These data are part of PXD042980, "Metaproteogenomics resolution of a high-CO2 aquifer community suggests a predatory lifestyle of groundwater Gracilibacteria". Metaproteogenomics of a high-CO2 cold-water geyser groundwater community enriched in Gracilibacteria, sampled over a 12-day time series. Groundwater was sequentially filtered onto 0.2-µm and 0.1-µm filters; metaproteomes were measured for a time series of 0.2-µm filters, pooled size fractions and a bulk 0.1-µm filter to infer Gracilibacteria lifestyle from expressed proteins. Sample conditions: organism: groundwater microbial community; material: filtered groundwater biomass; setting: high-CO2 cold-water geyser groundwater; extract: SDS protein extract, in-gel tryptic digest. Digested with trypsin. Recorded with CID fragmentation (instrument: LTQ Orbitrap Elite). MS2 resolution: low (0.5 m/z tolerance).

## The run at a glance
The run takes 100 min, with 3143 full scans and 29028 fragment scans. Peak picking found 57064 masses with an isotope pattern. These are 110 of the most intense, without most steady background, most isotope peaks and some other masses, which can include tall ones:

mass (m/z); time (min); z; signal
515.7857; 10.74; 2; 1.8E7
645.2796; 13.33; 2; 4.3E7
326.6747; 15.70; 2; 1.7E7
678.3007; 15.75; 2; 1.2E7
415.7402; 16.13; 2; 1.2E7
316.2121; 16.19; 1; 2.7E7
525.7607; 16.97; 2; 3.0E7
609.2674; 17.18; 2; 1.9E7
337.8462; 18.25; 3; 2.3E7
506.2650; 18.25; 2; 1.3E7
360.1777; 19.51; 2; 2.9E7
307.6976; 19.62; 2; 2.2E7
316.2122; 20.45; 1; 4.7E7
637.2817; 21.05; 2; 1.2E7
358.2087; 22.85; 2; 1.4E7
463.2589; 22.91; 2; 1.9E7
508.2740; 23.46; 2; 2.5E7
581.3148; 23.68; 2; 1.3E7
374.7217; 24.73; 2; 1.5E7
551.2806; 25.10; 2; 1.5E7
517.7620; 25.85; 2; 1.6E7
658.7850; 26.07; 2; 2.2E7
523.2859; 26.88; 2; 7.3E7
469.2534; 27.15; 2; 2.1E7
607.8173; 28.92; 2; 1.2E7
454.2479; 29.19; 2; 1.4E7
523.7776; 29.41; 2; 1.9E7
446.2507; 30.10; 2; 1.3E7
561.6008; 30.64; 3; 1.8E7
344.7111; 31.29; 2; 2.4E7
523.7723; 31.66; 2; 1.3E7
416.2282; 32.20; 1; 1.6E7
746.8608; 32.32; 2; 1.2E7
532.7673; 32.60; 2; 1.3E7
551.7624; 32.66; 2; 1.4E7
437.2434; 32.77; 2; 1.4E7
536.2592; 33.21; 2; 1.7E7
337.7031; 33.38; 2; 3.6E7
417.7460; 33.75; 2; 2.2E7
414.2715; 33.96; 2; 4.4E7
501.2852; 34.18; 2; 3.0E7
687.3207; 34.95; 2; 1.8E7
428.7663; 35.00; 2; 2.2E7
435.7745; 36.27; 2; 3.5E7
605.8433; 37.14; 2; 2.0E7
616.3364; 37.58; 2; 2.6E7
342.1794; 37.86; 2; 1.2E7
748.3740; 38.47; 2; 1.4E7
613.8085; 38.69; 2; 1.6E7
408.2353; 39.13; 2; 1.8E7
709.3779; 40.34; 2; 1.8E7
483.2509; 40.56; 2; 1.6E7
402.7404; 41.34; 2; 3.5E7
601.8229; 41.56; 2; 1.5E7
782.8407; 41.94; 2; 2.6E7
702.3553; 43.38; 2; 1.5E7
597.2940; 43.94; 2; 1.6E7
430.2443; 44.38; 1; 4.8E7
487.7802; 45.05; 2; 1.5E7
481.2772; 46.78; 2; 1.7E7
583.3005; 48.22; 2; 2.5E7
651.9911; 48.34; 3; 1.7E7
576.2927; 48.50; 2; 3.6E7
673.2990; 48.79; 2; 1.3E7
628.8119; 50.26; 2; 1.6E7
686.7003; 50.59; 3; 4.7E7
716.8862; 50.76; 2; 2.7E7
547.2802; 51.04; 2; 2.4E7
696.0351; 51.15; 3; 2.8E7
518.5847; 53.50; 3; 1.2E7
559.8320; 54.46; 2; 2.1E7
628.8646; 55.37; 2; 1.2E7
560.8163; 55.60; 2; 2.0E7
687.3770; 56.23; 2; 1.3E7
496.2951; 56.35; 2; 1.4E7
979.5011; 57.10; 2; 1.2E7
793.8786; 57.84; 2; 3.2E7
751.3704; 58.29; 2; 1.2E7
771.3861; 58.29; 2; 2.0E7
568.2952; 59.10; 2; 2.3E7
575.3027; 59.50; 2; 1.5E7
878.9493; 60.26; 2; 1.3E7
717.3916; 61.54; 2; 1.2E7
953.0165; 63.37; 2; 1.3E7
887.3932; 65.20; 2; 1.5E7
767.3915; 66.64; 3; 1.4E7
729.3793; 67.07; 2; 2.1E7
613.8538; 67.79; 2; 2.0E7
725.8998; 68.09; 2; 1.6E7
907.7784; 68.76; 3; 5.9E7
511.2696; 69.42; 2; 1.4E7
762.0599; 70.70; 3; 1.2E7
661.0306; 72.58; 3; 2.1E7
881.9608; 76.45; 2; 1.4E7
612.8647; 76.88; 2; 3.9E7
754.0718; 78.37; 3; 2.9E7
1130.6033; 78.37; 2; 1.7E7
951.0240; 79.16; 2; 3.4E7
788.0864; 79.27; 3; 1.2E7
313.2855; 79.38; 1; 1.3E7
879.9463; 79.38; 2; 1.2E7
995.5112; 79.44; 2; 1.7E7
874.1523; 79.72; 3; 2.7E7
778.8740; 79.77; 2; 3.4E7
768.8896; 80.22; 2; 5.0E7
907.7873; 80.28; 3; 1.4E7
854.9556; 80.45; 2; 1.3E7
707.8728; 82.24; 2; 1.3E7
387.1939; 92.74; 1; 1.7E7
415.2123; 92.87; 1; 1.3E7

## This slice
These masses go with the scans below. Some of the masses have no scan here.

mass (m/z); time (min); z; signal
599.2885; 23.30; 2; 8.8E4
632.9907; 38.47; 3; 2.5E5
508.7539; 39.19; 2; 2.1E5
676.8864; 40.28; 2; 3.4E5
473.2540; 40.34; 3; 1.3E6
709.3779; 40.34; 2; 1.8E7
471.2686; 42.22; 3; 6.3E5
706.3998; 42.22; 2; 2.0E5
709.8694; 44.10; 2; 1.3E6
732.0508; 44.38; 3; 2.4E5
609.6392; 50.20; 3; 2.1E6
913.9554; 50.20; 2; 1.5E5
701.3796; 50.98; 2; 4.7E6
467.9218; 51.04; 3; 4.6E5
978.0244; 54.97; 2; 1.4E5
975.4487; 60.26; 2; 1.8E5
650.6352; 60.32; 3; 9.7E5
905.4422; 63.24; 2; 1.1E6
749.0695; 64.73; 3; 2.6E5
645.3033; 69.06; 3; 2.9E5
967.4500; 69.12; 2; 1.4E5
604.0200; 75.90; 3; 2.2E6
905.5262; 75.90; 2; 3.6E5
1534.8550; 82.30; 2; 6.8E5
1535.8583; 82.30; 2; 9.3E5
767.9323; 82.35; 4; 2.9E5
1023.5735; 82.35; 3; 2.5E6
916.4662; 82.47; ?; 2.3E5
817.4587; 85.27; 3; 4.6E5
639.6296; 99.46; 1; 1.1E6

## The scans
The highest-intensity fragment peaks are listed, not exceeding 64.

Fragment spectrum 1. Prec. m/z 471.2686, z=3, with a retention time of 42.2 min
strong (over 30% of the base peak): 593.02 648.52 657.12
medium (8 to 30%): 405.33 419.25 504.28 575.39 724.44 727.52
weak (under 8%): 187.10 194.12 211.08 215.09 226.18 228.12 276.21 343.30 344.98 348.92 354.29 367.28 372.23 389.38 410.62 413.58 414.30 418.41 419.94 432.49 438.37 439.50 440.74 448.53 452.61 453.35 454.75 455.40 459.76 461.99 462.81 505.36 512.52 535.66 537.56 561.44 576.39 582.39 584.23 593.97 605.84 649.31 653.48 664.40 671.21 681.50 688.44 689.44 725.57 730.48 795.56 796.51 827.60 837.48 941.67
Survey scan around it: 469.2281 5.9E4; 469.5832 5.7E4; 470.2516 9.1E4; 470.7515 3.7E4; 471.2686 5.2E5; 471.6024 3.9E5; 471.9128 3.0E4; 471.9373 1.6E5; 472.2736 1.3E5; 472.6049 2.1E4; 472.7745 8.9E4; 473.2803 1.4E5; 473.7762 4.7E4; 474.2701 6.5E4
Likeliest peptide: VQDKPGVLADITR
Conf.: secure, 99%
Peak labels:
228.12 → b(2)+
344.98 → y(6)++
372.23 → y(3)-NH3+
389.38 → y(3)+
419.25 → b(8)++
453.35 → b(4)-H2O+
454.75 → b(9)++
504.28 → y(4)+
505.36 → y(4)+ isotope
575.39 → y(5)+
576.39 → y(5)+ isotope
593.02 → y(11)++
657.12 → y(12)++
688.44 → y(6)+
689.44 → y(6)+ isotope
724.44 → b(7)+
725.57 → b(7)+ isotope
837.48 → b(8)+
941.67 → y(9)+

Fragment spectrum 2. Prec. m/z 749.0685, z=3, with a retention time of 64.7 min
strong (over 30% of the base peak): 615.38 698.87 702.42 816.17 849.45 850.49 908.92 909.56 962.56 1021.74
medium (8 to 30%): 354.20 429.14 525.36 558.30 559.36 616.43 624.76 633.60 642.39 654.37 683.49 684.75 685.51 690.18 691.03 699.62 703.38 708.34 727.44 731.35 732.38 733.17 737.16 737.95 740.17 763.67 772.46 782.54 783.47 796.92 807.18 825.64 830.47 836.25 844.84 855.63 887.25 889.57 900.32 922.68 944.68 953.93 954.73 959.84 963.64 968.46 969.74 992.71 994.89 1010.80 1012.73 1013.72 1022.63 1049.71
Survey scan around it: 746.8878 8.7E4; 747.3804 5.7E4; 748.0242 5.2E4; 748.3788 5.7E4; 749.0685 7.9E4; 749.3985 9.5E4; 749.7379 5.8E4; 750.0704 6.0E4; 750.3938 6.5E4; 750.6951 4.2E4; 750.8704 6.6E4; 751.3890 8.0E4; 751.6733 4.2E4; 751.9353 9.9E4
Likeliest peptide: SGLGNPQKPIGSFLFSGPTGVGK
Conf.: secure, 99%
Peak labels:
429.14 → b(5)+
525.36 → b(11)++
558.30 → y(6)+
559.36 → y(6)+ isotope
615.38 → y(7)+
616.43 → y(7)+ isotope
642.39 → b(13)++
654.37 → b(7)+
698.87 → b(14)++
702.42 → y(8)+
703.38 → y(8)+ isotope
772.46 → b(15)++
782.54 → b(8)+
783.47 → b(8)+ isotope
816.17 → b(16)++
849.45 → y(9)+
850.49 → y(9)+ isotope
908.92 → y(18)++
962.56 → y(10)+
963.64 → y(10)+ isotope
1021.74 → b(21)++

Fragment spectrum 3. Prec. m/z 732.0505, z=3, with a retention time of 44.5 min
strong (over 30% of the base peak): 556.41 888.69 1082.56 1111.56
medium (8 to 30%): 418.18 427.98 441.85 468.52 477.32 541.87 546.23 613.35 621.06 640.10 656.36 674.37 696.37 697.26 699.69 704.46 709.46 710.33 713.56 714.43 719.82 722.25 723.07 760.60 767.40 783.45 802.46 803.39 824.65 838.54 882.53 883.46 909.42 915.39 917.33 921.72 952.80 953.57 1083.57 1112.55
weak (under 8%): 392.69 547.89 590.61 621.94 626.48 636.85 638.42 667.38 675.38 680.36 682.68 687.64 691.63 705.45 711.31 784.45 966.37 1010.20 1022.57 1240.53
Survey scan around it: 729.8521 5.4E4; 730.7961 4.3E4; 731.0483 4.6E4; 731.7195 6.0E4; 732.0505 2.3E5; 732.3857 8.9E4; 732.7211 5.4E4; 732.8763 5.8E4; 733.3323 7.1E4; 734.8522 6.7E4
Likeliest peptide: NRVNELGVAEPVIQQQGADR with an M+1 precursor
Conf.: secure, 99%
Peak labels:
418.18 → y(4)+
441.85 → b(8)++
477.32 → b(9)++
541.87 → b(10)++
546.23 → y(5)+
556.41 → y(10)++
590.61 → b(11)++
613.35 → b(5)+
621.06 → y(11)++
640.10 → b(12)++
656.36 → y(12)++ or y(6)-H2O+
674.37 → y(6)+
675.38 → y(6)+ isotope
696.37 → b(13)++
760.60 → b(14)++
783.45 → b(7)+
802.46 → y(7)+
803.39 → y(7)+ isotope
824.65 → b(15)++
882.53 → b(8)+
883.46 → b(8)+ isotope
888.69 → b(16)++
915.39 → y(8)+
917.33 → b(17)++
952.80 → b(18)++
1010.20 → b(19)++
1082.56 → b(10)+
1083.57 → b(10)+ isotope
1111.56 → y(10)+
1112.55 → y(10)+ isotope
1240.53 → y(11)+

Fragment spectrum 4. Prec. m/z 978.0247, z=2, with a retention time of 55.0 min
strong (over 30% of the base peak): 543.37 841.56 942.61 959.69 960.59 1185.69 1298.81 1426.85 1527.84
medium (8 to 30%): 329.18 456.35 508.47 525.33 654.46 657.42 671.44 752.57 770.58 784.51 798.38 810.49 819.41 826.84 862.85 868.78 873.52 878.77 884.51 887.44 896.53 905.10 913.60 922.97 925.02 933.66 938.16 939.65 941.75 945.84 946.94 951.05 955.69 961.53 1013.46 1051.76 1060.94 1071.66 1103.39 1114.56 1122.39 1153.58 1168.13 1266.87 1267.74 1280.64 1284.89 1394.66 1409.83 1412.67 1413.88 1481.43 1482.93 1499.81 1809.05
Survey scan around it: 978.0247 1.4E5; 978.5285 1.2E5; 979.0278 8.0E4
Likeliest peptide: VNDVTQLNETGLQSPIVK
Conf.: secure, 99%
Peak labels:
329.18 → b(3)+
456.35 → y(4)+
525.33 → y(5)-H2O+
543.37 → y(5)+
654.46 → y(6)-NH3+
657.42 → b(6)+
671.44 → y(6)+
752.57 → b(7)-H2O+
770.58 → b(7)+
784.51 → y(7)+
841.56 → y(8)+
884.51 → b(8)+
942.61 → y(9)+
1013.46 → b(9)+
1071.66 → y(10)+
1114.56 → b(10)+
1153.58 → b(11)-H2O+
1185.69 → y(11)+
1298.81 → y(12)+
1394.66 → b(13)-H2O+
1409.83 → y(13)-NH3+
1412.67 → b(13)+
1426.85 → y(13)+
1499.81 → b(14)+
1527.84 → y(14)+
1809.05 → b(17)+

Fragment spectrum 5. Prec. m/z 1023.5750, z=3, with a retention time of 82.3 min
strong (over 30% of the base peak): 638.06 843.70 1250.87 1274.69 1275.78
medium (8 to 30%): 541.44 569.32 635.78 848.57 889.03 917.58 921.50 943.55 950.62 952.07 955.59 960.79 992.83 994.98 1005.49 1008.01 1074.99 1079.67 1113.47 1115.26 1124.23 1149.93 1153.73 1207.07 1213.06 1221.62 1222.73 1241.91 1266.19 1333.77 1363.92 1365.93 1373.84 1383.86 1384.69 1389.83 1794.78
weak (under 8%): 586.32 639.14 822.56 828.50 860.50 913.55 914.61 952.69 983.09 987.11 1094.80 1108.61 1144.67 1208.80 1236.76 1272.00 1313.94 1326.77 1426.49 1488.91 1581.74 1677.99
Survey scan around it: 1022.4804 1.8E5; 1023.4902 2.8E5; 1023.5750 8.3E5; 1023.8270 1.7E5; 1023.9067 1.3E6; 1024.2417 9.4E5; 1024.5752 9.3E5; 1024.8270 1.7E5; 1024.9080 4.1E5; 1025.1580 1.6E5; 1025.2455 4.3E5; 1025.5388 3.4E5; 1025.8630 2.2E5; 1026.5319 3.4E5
Likeliest peptide: LTQIIGPVVDISFPAGSVPNIYNAVVISGK
Conf.: probable, 90%
Peak labels:
541.44 → a(5)+
569.32 → b(5)+
638.06 → y(12)++
822.56 → b(8)+
843.70 → y(17)++
848.57 → b(17)++
889.03 → b(18)-H2O++
921.50 → b(9)+
950.62 → y(9)+
960.79 → y(19)++
1008.01 → y(20)-H2O++
1074.99 → y(21)++
1115.26 → y(22)-H2O++
1124.23 → y(22)++
1208.80 → a(12)+
1236.76 → b(12)+
1250.87 → y(25)++
1274.69 → y(12)+
1275.78 → y(12)+ isotope
1363.92 → y(27)++
1373.84 → y(13)+
1383.86 → b(13)+
1384.69 → b(13)+ isotope
1389.83 → b(27)++
1677.99 → b(17)-H2O+
1794.78 → b(18)+

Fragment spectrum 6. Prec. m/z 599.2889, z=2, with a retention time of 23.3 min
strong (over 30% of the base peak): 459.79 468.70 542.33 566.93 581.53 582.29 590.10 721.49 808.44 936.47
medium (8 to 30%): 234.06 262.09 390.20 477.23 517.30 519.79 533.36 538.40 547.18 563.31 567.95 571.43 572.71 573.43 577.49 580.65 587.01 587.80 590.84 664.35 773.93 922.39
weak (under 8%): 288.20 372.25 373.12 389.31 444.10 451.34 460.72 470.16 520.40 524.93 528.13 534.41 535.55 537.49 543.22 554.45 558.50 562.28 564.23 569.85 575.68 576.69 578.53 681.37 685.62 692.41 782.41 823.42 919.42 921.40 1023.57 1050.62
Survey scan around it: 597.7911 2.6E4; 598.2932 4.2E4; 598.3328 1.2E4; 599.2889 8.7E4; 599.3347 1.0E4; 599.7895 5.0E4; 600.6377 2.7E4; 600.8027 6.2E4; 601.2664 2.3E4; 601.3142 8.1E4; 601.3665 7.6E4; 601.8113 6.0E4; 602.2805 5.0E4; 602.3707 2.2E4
Likeliest peptide: NFQSGM(ox)QTLR
Conf.: secure, 99%
Peak labels:
234.06 → a(2)+
262.09 → b(2)+
288.20 → y(2)+
373.12 → b(3)-NH3+
389.31 → y(3)+
390.20 → b(3)+
468.70 → y(8)++
477.23 → b(4)+
517.30 → y(4)+
533.36 → y(9)-H2O++
542.33 → y(9)++
590.10 → parent-H2O++
664.35 → y(5)+
681.37 → b(6)+
721.49 → y(6)+
808.44 → y(7)+
919.42 → y(8)-NH3+
936.47 → y(8)+
1023.57 → b(9)+

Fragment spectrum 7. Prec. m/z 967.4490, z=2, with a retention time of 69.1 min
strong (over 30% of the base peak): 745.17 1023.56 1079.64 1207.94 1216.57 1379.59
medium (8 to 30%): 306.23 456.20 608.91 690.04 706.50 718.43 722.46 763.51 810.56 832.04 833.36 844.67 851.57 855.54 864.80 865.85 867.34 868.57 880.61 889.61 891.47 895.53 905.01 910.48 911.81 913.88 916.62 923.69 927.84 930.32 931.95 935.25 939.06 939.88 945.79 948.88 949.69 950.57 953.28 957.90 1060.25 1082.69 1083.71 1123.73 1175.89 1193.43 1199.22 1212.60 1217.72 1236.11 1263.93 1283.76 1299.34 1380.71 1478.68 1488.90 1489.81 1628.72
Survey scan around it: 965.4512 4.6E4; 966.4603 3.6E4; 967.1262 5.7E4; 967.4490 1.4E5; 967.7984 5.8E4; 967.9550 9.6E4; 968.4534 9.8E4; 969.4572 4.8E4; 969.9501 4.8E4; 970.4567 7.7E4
Likeliest peptide: GVDALVYHIDEATEDMR
Conf.: secure, 99%
Peak labels:
306.23 → y(2)+
456.20 → b(5)+
608.91 → y(10)++
718.43 → b(7)+
722.46 → y(6)+
832.04 → y(14)++
833.36 → y(7)-H2O+
851.57 → y(7)+
855.54 → b(8)+
880.61 → b(16)++ or y(15)-H2O++
889.61 → y(15)++
939.06 → y(16)++
1079.64 → y(9)+
1083.71 → b(10)+
1212.60 → b(11)+
1216.57 → y(10)+
1217.72 → y(10)+ isotope
1283.76 → b(12)+
1379.59 → y(11)+
1380.71 → y(11)+ isotope
1478.68 → y(12)+
1628.72 → b(15)+

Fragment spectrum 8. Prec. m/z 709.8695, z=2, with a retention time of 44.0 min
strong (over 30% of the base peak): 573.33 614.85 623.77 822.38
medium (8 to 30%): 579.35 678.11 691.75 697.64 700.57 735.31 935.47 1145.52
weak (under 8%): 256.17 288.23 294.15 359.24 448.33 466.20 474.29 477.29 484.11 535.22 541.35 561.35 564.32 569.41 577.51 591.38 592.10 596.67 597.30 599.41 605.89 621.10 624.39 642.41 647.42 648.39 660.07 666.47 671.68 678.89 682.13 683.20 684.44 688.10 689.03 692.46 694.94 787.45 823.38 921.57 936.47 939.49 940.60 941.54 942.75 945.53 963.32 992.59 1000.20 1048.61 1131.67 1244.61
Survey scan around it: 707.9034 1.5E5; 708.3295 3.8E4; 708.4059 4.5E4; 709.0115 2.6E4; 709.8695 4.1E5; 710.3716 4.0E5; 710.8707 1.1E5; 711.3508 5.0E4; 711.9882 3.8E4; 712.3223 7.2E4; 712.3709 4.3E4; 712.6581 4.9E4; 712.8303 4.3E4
Likeliest peptide: ATTPIISGGM(ox)N(deam)ALR
Conf.: secure, 99%
Peak labels:
256.17 → b(3)-H2O+
288.23 → y(2)+
359.24 → y(3)+
466.20 → b(5)-H2O+
474.29 → y(4)+
484.11 → b(5)+
569.41 → a(6)+
573.33 → y(11)++
579.35 → b(6)-H2O+
597.30 → b(6)+
614.85 → y(12)-H2O++
623.77 → y(12)++
666.47 → b(7)-H2O+
678.11 → y(6)+
700.57 → parent-H2O++
735.31 → y(7)+
822.38 → y(8)+
823.38 → y(8)+ isotope
935.47 → y(9)+
936.47 → y(9)+ isotope
945.53 → b(10)+
1048.61 → y(10)+
1131.67 → b(12)+
1145.52 → y(11)+
1244.61 → b(13)+

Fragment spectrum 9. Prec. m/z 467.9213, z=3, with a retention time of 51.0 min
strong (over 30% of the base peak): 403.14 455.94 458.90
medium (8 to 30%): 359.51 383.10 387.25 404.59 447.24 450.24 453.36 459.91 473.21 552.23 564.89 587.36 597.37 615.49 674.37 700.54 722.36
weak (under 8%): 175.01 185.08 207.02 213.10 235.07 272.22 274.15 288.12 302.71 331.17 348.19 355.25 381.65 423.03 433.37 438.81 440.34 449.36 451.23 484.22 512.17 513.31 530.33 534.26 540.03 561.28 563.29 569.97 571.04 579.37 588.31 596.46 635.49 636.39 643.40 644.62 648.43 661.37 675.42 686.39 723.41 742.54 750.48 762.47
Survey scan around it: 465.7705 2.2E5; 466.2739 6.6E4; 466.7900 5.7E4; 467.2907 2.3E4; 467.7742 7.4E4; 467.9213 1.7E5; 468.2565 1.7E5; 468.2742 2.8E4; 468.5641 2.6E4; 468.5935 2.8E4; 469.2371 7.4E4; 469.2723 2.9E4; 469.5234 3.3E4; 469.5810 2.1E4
Against scan 8, the neutral mass is about 16.98 Da lighter. The peaks in common include scan 8's b(5)+, b(6)+ and y(2)+. Moved by the same mass, divided by the ion's charge: that scan's y(6)+ to 661.37, y(11)++ to 564.89, y(12)++ to 615.49.
Likeliest peptide: ATTPIISGGMNALR
Conf.: secure, 99%
Peak labels:
175.01 → y(1)+
274.15 → b(3)+
288.12 → y(2)+
359.51 → y(7)++ or y(3)+
403.14 → y(8)++
473.21 → y(4)+
484.22 → b(5)+
564.89 → y(11)++
587.36 → y(5)-NH3+
588.31 → y(5)-NH3+ isotope
597.37 → b(6)+
615.49 → y(12)++
661.37 → y(6)+

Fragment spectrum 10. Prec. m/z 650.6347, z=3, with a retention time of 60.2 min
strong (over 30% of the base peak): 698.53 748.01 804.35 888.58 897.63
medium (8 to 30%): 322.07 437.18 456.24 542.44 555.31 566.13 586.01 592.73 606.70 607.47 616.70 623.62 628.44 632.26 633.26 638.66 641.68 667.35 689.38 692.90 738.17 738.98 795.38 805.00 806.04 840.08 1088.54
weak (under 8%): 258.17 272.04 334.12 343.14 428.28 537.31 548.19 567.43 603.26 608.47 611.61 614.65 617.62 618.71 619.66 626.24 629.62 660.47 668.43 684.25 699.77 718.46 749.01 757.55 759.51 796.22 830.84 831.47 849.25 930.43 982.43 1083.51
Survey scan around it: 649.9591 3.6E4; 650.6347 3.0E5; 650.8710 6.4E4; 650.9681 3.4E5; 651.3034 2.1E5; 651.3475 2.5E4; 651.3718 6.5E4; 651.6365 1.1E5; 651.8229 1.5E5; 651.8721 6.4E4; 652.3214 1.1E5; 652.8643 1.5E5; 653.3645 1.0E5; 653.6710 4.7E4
Compared with scan 7, the neutral mass is about 16.00 Da heavier. The peaks in common include that scan's b(5)+, b(7)+ and b(10)+. Moved by the same mass, divided by the ion's charge: that scan's y(2)+ to 322.07, y(6)+ to 738.17, y(10)++ to 616.70, y(14)++ to 840.08, y(15)++ to 897.63.
Likeliest peptide: GVDALVYHIDEATEDM(ox)R
Conf.: secure, 99%
Peak labels:
272.04 → b(3)+
322.07 → y(2)+
334.12 → y(5)++
343.14 → b(4)+
437.18 → y(3)+
456.24 → b(5)+
537.31 → b(6)-H2O+
542.44 → b(10)++
555.31 → b(6)+
566.13 → y(4)+
606.70 → b(11)++
616.70 → y(10)++
633.26 → b(12)-H2O++
667.35 → y(5)+
668.43 → y(5)+ isotope
689.38 → y(11)-H2O++
692.90 → b(13)++
698.53 → y(11)++
718.46 → b(7)+
738.17 → y(6)+
738.98 → y(12)-H2O++
748.01 → y(12)++
757.55 → b(14)++
795.38 → y(13)-H2O++
804.35 → y(13)++
806.04 → b(15)-H2O++
840.08 → y(14)++
849.25 → y(7)-H2O+
888.58 → b(16)++
897.63 → y(15)++
982.43 → y(8)+
1083.51 → b(10)+

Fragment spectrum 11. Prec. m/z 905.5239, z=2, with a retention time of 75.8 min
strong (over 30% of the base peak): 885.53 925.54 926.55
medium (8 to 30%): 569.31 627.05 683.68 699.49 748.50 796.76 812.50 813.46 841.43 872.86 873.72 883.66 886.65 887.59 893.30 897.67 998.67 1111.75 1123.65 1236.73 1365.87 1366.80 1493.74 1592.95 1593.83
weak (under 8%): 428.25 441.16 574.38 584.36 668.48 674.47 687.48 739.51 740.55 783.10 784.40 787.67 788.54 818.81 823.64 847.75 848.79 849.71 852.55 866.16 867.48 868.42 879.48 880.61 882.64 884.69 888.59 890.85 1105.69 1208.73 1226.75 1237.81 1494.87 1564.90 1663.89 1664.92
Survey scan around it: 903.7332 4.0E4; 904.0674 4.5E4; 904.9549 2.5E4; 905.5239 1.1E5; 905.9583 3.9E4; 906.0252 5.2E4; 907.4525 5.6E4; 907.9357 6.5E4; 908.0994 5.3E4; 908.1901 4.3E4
Likeliest peptide: ISNIRDLLPTLEQVAK
Conf.: secure, 99%
Peak labels:
574.38 → y(5)+
584.36 → b(5)+
687.48 → y(6)+
699.49 → b(6)+
748.50 → y(13)++
784.40 → a(7)+
788.54 → y(7)+
812.50 → b(7)+
813.46 → b(7)+ isotope
867.48 → y(8)-H2O+
885.53 → y(8)+
886.65 → y(8)+ isotope
925.54 → b(8)+
926.55 → b(8)+ isotope
998.67 → y(9)+
1105.69 → b(10)-H2O+
1111.75 → y(10)+
1123.65 → b(10)+
1226.75 → y(11)+
1236.73 → b(11)+
1237.81 → b(11)+ isotope
1365.87 → b(12)+
1366.80 → b(12)+ isotope
1493.74 → b(13)+
1494.87 → b(13)+ isotope
1564.90 → a(14)+
1592.95 → b(14)+
1593.83 → b(14)+ isotope
1663.89 → b(15)+
1664.92 → b(15)+ isotope

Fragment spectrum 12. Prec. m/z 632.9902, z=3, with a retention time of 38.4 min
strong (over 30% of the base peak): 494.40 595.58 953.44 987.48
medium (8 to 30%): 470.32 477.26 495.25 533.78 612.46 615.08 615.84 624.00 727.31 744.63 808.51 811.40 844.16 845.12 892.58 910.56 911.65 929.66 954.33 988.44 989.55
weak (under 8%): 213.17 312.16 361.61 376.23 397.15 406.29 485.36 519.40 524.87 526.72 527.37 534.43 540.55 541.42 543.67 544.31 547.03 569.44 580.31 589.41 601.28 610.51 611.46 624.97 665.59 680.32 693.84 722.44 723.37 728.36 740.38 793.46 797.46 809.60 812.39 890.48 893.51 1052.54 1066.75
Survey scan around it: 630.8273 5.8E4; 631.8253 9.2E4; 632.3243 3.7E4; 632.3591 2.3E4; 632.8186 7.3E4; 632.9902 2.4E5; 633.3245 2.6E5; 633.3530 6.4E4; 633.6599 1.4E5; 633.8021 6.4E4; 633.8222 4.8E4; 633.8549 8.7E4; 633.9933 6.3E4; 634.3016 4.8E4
Likeliest peptide: LPAGATGATAVPYDAATHGR
Conf.: secure, 99%
Peak labels:
406.29 → b(10)++
470.32 → y(4)+
494.40 → y(9)++
541.42 → y(5)+
595.58 → y(19)+++
612.46 → y(6)+
665.59 → y(13)++
693.84 → y(14)++
722.44 → b(9)-H2O+
723.37 → b(9)-H2O+ isotope
727.31 → y(7)+
728.36 → y(7)+ isotope
740.38 → b(9)+
744.63 → y(15)++
793.46 → b(10)-H2O+
808.51 → y(17)++
811.40 → b(10)+
812.39 → b(10)+ isotope
844.16 → y(18)++
890.48 → y(8)+
892.58 → y(19)++
910.56 → b(11)+
911.65 → b(11)+ isotope
987.48 → y(9)+
988.44 → y(9)+ isotope

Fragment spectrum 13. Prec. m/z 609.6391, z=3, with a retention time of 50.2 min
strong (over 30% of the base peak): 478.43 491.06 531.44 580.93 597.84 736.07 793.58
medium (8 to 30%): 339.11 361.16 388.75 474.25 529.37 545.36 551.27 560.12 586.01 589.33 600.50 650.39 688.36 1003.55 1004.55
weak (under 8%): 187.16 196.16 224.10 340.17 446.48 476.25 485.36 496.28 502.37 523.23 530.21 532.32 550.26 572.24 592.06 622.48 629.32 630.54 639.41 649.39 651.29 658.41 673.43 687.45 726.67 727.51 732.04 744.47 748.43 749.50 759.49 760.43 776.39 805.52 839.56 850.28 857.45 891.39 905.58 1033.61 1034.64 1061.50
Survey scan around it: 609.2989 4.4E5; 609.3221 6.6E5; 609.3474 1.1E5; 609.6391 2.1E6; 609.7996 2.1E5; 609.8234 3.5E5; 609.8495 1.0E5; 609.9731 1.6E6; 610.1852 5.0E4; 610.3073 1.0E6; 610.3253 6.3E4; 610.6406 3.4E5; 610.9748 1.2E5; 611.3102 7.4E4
Likeliest peptide: QLDPNVVGLDHYETAR
Conf.: secure, 99%
Peak labels:
224.10 → b(2)-H2O+
339.11 → b(3)-H2O+
388.75 → y(6)++
476.25 → y(4)+
491.06 → y(13)+++
529.37 → y(14)+++
531.44 → y(9)++
550.26 → b(5)-H2O+
551.27 → b(5)-NH3+
580.93 → y(10)++
586.01 → b(11)-H2O++
630.54 → y(11)++
649.39 → b(6)-H2O+
650.39 → b(6)-NH3+
651.29 → b(6)-NH3+ isotope
687.45 → y(12)++
736.07 → y(13)++
748.43 → b(7)-H2O+
776.39 → y(6)+
793.58 → y(14)++
891.39 → y(7)+
1061.50 → y(9)+

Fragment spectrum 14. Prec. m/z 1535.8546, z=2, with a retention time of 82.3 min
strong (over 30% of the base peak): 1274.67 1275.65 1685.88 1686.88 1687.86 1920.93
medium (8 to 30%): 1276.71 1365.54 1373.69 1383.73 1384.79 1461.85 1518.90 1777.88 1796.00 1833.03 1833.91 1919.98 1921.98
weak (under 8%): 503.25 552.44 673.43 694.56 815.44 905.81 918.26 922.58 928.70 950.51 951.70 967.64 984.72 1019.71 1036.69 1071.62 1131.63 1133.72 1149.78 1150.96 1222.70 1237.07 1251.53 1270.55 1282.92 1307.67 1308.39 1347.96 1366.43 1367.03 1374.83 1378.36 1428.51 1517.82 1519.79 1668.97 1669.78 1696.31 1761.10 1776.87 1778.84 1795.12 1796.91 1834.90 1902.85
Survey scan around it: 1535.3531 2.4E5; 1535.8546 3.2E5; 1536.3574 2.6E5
Likeliest peptide: LTQIIGPVVDISFPAGSVPN(deam)IYNAVVISGK with an M+1 precursor
Conf.: uncertain, 55%
Runners-up: LTQIIGPVVDISFPAGSVPNIYN(deam)AVVISGK with an M+1 precursor [outside chance, 35%]
Peak labels for the first candidate:
503.25 → y(5)+
552.44 → b(5)-NH3+
673.43 → y(7)+
950.51 → y(9)+
1036.69 → b(10)+
1131.63 → b(11)-H2O+
1149.78 → b(11)+
1222.70 → y(24)++
1307.67 → y(26)++
1383.73 → b(13)+
1384.79 → b(13)+ isotope
1461.85 → y(14)+
1518.90 → y(15)+
1519.79 → y(15)+ isotope
1668.97 → y(17)-H2O+
1686.88 → y(17)+
1687.86 → y(17)+ isotope
1776.87 → b(18)-H2O+
1777.88 → b(18)-NH3+
1778.84 → b(18)-NH3+ isotope
1833.91 → y(18)+
1834.90 → y(18)+ isotope
1920.93 → y(19)+
1921.98 → y(19)+ isotope

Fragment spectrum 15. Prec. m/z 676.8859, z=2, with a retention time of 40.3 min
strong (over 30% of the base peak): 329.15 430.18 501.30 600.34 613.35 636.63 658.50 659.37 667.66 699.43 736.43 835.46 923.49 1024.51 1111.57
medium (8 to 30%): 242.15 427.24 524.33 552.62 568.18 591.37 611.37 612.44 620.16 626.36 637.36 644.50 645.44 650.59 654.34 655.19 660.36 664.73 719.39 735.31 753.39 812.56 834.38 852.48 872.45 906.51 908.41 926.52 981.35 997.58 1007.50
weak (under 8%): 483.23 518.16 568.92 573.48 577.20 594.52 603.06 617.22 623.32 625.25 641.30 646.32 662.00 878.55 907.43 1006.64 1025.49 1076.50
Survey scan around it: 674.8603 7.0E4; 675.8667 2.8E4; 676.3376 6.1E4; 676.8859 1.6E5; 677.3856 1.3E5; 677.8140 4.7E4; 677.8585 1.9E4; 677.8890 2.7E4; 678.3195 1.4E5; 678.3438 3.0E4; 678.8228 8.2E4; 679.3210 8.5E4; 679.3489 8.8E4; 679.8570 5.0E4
Likeliest peptide: LQNANLVVATPGR
Conf.: secure, 99%
Peak labels:
242.15 → b(2)+
329.15 → y(3)+
427.24 → b(4)+
430.18 → y(4)+
483.23 → y(5)-H2O+
501.30 → y(5)+
524.33 → b(5)-NH3+
600.34 → y(6)+
626.36 → a(6)+
637.36 → b(6)-NH3+
654.34 → b(6)+
655.19 → b(6)+ isotope
667.66 → parent-H2O++
699.43 → y(7)+
735.31 → b(7)-H2O+
753.39 → b(7)+
812.56 → y(8)+
834.38 → b(8)-H2O+
835.46 → b(8)-NH3+
852.48 → b(8)+
906.51 → b(9)-NH3+
907.43 → b(9)-NH3+ isotope
923.49 → b(9)+
926.52 → y(9)+
997.58 → y(10)+
1006.64 → b(10)-H2O+
1007.50 → b(10)-NH3+
1024.51 → b(10)+
1025.49 → b(10)+ isotope
1111.57 → y(11)+

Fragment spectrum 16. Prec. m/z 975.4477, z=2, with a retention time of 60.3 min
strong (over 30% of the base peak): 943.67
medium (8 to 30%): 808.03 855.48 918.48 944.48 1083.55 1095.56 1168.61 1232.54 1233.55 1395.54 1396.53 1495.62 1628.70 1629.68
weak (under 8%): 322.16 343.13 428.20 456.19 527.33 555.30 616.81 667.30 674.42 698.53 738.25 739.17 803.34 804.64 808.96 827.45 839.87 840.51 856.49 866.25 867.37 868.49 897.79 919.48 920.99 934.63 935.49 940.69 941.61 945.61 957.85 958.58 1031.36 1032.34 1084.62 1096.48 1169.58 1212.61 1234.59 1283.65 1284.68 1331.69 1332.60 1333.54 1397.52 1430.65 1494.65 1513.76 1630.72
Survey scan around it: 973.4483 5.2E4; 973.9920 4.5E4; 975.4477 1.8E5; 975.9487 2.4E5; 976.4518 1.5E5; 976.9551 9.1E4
Same neutral mass as scan 10, in a different charge state and at about the same time. Recurring here: that scan's b(5)+, b(6)+, b(10)+, y(2)+, y(5)+, y(6)+, y(10)++ and y(14)++.
Likeliest peptide: GVDALVYHIDEATEDM(ox)R
Conf.: secure, 99%
Peak labels:
322.16 → y(2)+
343.13 → b(4)+
456.19 → b(5)+
527.33 → a(6)+
555.30 → b(6)+
616.81 → y(10)++
667.30 → y(5)+
738.25 → y(6)+
739.17 → y(6)+ isotope
827.45 → a(8)+
839.87 → y(14)++
855.48 → b(8)+
856.49 → b(8)+ isotope
867.37 → y(7)+
868.49 → y(7)+ isotope
1083.55 → b(10)+
1084.62 → b(10)+ isotope
1095.56 → y(9)+
1096.48 → y(9)+ isotope
1212.61 → b(11)+
1232.54 → y(10)+
1233.55 → y(10)+ isotope
1283.65 → b(12)+
1284.68 → b(12)+ isotope
1395.54 → y(11)+
1396.53 → y(11)+ isotope
1494.65 → y(12)+
1495.62 → b(14)-H2O+
1513.76 → b(14)+
1628.70 → b(15)+
1629.68 → b(15)+ isotope

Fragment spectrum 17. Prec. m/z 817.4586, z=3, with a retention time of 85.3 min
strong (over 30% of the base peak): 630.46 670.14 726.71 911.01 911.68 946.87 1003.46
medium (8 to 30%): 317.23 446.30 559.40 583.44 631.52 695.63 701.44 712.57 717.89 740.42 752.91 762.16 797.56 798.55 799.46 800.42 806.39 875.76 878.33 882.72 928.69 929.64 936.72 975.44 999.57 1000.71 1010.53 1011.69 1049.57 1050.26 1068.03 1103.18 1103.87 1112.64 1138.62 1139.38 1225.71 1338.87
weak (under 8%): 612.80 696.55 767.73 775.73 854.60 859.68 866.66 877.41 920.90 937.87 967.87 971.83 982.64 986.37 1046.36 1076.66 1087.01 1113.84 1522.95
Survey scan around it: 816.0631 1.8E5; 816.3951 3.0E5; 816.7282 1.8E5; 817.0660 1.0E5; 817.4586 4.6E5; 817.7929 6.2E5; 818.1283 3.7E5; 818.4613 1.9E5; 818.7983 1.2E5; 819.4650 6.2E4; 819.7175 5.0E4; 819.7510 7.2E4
Likeliest peptide: IGIIDDIAAQTNLLALNAAIEAAR
Conf.: secure, 99%
Peak labels:
317.23 → y(3)+
446.30 → y(4)+
559.40 → y(5)+
630.46 → y(6)+
631.52 → y(6)+ isotope
670.14 → b(13)++
701.44 → y(7)+
726.71 → b(14)++
740.42 → b(7)+
752.91 → b(15)-H2O++
762.16 → b(15)++
797.56 → y(8)-H2O+
798.55 → y(8)-NH3+
854.60 → a(9)+
866.66 → b(17)-H2O++
875.76 → b(17)++
911.01 → b(18)++
928.69 → y(9)+
929.64 → y(9)+ isotope
946.87 → b(19)++
999.57 → y(10)+
1000.71 → y(10)+ isotope
1003.46 → b(20)++
1010.53 → b(10)+
1068.03 → b(21)++
1103.18 → b(22)++
1112.64 → y(11)+
1138.62 → b(23)++
1225.71 → b(12)+ or y(12)+
1338.87 → b(13)+
1522.95 → b(15)+

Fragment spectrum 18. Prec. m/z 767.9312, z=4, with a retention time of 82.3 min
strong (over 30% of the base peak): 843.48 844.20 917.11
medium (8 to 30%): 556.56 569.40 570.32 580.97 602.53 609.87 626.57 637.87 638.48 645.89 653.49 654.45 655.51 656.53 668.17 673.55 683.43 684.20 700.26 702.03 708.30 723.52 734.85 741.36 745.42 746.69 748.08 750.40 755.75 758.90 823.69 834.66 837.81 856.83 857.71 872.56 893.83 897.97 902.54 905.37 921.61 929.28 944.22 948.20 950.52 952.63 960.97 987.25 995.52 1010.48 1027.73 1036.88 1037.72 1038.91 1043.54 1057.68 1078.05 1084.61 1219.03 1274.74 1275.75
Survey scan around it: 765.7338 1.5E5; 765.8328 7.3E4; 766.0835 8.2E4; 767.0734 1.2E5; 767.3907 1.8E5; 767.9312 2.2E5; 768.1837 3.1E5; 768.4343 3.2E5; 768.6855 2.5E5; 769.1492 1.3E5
The same neutral mass as scan 5, at another charge and at about the same time. The peaks in common include scan 5's b(5)+, b(9)+, y(9)+, y(12)+ and y(17)++.
Likeliest peptide: LTQIIGPVVDISFPAGSVPNIYNAVVISGK
Conf.: probable, 90%
Peak labels:
569.40 → b(5)+
602.53 → y(6)+
673.55 → y(7)+
723.52 → b(7)+
843.48 → y(17)++
917.11 → y(18)++
921.61 → b(9)+
950.52 → y(9)+
1274.74 → y(12)+

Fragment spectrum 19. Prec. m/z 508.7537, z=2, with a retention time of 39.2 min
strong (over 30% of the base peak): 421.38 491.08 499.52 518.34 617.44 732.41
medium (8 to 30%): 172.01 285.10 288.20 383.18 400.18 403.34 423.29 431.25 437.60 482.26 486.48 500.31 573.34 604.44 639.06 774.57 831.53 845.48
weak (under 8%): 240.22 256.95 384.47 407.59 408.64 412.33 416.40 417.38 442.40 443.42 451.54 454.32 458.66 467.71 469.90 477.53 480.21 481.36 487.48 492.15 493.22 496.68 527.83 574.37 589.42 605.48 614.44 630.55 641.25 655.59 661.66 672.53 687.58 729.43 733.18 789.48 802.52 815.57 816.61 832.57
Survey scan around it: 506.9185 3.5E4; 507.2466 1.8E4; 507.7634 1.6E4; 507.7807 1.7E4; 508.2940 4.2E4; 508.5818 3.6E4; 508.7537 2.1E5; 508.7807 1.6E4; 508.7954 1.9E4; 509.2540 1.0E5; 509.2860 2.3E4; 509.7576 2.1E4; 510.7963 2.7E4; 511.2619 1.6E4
Likeliest peptide: GNIDVDDLR
Conf.: secure, 99%
Peak labels:
172.01 → b(2)+
285.10 → b(3)+
288.20 → y(2)+
383.18 → b(4)-NH3+
400.18 → b(4)+
403.34 → y(3)+
423.29 → y(7)++
482.26 → b(5)-NH3+
518.34 → y(4)+
614.44 → b(6)+
617.44 → y(5)+
729.43 → b(7)+
732.41 → y(6)+
845.48 → y(7)+

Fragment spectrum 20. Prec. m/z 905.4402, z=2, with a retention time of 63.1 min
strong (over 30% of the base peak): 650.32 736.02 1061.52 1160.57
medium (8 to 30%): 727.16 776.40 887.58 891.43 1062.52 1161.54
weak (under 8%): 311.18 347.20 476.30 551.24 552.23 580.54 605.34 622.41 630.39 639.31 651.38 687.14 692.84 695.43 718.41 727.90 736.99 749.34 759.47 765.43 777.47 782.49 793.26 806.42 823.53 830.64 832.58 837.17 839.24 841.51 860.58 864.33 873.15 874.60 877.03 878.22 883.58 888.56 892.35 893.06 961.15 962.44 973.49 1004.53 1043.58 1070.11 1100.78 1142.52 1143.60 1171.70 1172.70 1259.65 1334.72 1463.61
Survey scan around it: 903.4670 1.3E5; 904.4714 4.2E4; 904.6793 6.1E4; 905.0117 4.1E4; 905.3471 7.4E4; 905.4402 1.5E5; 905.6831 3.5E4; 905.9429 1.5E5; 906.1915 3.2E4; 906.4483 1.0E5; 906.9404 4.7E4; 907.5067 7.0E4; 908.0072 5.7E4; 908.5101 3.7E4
Against scan 13, the neutral mass is about 17.03 Da lighter. Recurring here: scan 13's y(4)+, y(6)+, y(7)+, y(9)+, y(11)++ and y(13)++.
Likeliest peptide: (pyro)-QLDPNVVGLDHYETAR
Conf.: secure, 99%
Peak labels:
347.20 → y(3)+
476.30 → y(4)+
551.24 → b(5)+
552.23 → b(5)+ isotope
630.39 → y(11)++
639.31 → y(5)+
650.32 → b(6)+
651.38 → b(6)+ isotope
727.16 → y(13)-H2O++
736.02 → y(13)++
749.34 → b(7)+
776.40 → y(6)+
777.47 → y(6)+ isotope
806.42 → b(8)+
891.43 → y(7)+
892.35 → y(7)+ isotope
1004.53 → y(8)+
1043.58 → y(9)-H2O+
1061.52 → y(9)+
1062.52 → y(9)+ isotope
1142.52 → y(10)-H2O+
1160.57 → y(10)+
1161.54 → y(10)+ isotope
1171.70 → b(11)+
1172.70 → b(11)+ isotope
1259.65 → y(11)+
1334.72 → b(12)+
1463.61 → b(13)+

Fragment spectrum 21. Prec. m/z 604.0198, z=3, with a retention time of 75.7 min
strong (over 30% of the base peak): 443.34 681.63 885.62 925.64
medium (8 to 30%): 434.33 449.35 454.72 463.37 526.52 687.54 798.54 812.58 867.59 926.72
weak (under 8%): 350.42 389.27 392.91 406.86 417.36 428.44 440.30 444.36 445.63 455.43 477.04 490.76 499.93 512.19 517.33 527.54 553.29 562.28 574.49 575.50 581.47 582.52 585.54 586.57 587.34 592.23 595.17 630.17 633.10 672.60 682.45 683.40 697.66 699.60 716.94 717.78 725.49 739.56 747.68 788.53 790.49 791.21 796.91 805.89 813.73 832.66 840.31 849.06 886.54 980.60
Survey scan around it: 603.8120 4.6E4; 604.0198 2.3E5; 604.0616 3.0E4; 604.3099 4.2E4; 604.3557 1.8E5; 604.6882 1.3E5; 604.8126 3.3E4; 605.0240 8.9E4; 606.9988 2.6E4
The same neutral mass as scan 11, at another charge and at about the same time. Recurring here: that scan's b(7)+, b(8)+, y(5)+, y(6)+, y(7)+ and y(8)+.
Likeliest peptide: ISNIRDLLPTLEQVAK
Conf.: secure, 99%
Peak labels:
434.33 → y(8)-H2O++
443.34 → y(8)++
454.72 → b(8)-H2O++ or b(8)-NH3++
463.37 → b(8)++
499.93 → y(9)++
574.49 → y(5)+
575.50 → y(5)+ isotope
687.54 → y(6)+
788.53 → y(7)+
812.58 → b(7)+
813.73 → b(7)+ isotope
849.06 → y(15)++
867.59 → y(8)-H2O+
885.62 → y(8)+
886.54 → y(8)+ isotope
925.64 → b(8)+
926.72 → b(8)+ isotope

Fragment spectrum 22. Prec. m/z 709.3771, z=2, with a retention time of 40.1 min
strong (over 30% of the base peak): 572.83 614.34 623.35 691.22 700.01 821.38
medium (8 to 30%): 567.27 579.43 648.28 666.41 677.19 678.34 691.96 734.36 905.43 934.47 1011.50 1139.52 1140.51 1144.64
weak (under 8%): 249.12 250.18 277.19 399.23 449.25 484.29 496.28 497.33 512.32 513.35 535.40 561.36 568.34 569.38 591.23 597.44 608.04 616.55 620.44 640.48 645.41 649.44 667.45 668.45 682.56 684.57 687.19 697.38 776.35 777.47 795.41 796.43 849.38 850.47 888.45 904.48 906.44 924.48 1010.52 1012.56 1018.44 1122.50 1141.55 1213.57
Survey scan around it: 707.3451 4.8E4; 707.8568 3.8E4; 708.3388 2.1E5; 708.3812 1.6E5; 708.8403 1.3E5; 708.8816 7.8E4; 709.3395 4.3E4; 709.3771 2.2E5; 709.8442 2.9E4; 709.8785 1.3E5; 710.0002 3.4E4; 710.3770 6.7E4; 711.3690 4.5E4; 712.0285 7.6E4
Relative to scan 8, this peptide measures about 0.98 Da lighter. The peaks in common include that scan's b(5)+, b(6)+ and y(12)++.
Likeliest peptide: ATTPIISGGM(ox)NALR
Conf.: secure, 99%
Peak labels:
484.29 → b(5)+
572.83 → y(11)++
579.43 → b(6)-H2O+
597.44 → b(6)+
614.34 → y(12)-H2O++
620.44 → y(5)+
623.35 → y(12)++
666.41 → b(7)-H2O+
667.45 → b(7)-H2O+ isotope
677.19 → y(6)+
700.01 → parent-H2O++
734.36 → y(7)+
821.38 → y(8)+
934.47 → y(9)+
1144.64 → y(11)+

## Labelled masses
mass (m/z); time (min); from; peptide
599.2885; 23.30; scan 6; NFQSGM(ox)QTLR
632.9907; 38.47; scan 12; LPAGATGATAVPYDAATHGR
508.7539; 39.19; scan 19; GNIDVDDLR
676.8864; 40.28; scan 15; LQNANLVVATPGR
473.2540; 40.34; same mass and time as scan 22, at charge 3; ATTPIISGGM(ox)NALR
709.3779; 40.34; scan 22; ATTPIISGGM(ox)NALR
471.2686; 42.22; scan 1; VQDKPGVLADITR
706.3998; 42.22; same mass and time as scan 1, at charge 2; VQDKPGVLADITR
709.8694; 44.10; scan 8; ATTPIISGGM(ox)N(deam)ALR
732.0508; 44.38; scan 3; NRVNELGVAEPVIQQQGADR with an M+1 precursor
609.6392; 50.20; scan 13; QLDPNVVGLDHYETAR
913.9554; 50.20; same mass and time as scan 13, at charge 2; QLDPNVVGLDHYETAR
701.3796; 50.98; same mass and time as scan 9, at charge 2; ATTPIISGGMNALR
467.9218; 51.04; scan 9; ATTPIISGGMNALR
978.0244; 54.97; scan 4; VNDVTQLNETGLQSPIVK
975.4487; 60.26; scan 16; GVDALVYHIDEATEDM(ox)R
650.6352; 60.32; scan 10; GVDALVYHIDEATEDM(ox)R
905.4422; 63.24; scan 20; (pyro)-QLDPNVVGLDHYETAR
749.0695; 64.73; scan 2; SGLGNPQKPIGSFLFSGPTGVGK
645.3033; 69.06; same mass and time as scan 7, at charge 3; GVDALVYHIDEATEDMR
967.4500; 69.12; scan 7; GVDALVYHIDEATEDMR
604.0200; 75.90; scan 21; ISNIRDLLPTLEQVAK
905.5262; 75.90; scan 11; ISNIRDLLPTLEQVAK
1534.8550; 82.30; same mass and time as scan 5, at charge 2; LTQIIGPVVDISFPAGSVPNIYNAVVISGK
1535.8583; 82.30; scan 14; LTQIIGPVVDISFPAGSVPN(deam)IYNAVVISGK with an M+1 precursor (uncertain)
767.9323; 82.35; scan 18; LTQIIGPVVDISFPAGSVPNIYNAVVISGK
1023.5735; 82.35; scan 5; LTQIIGPVVDISFPAGSVPNIYNAVVISGK
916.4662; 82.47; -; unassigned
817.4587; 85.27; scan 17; IGIIDDIAAQTNLLALNAAIEAAR
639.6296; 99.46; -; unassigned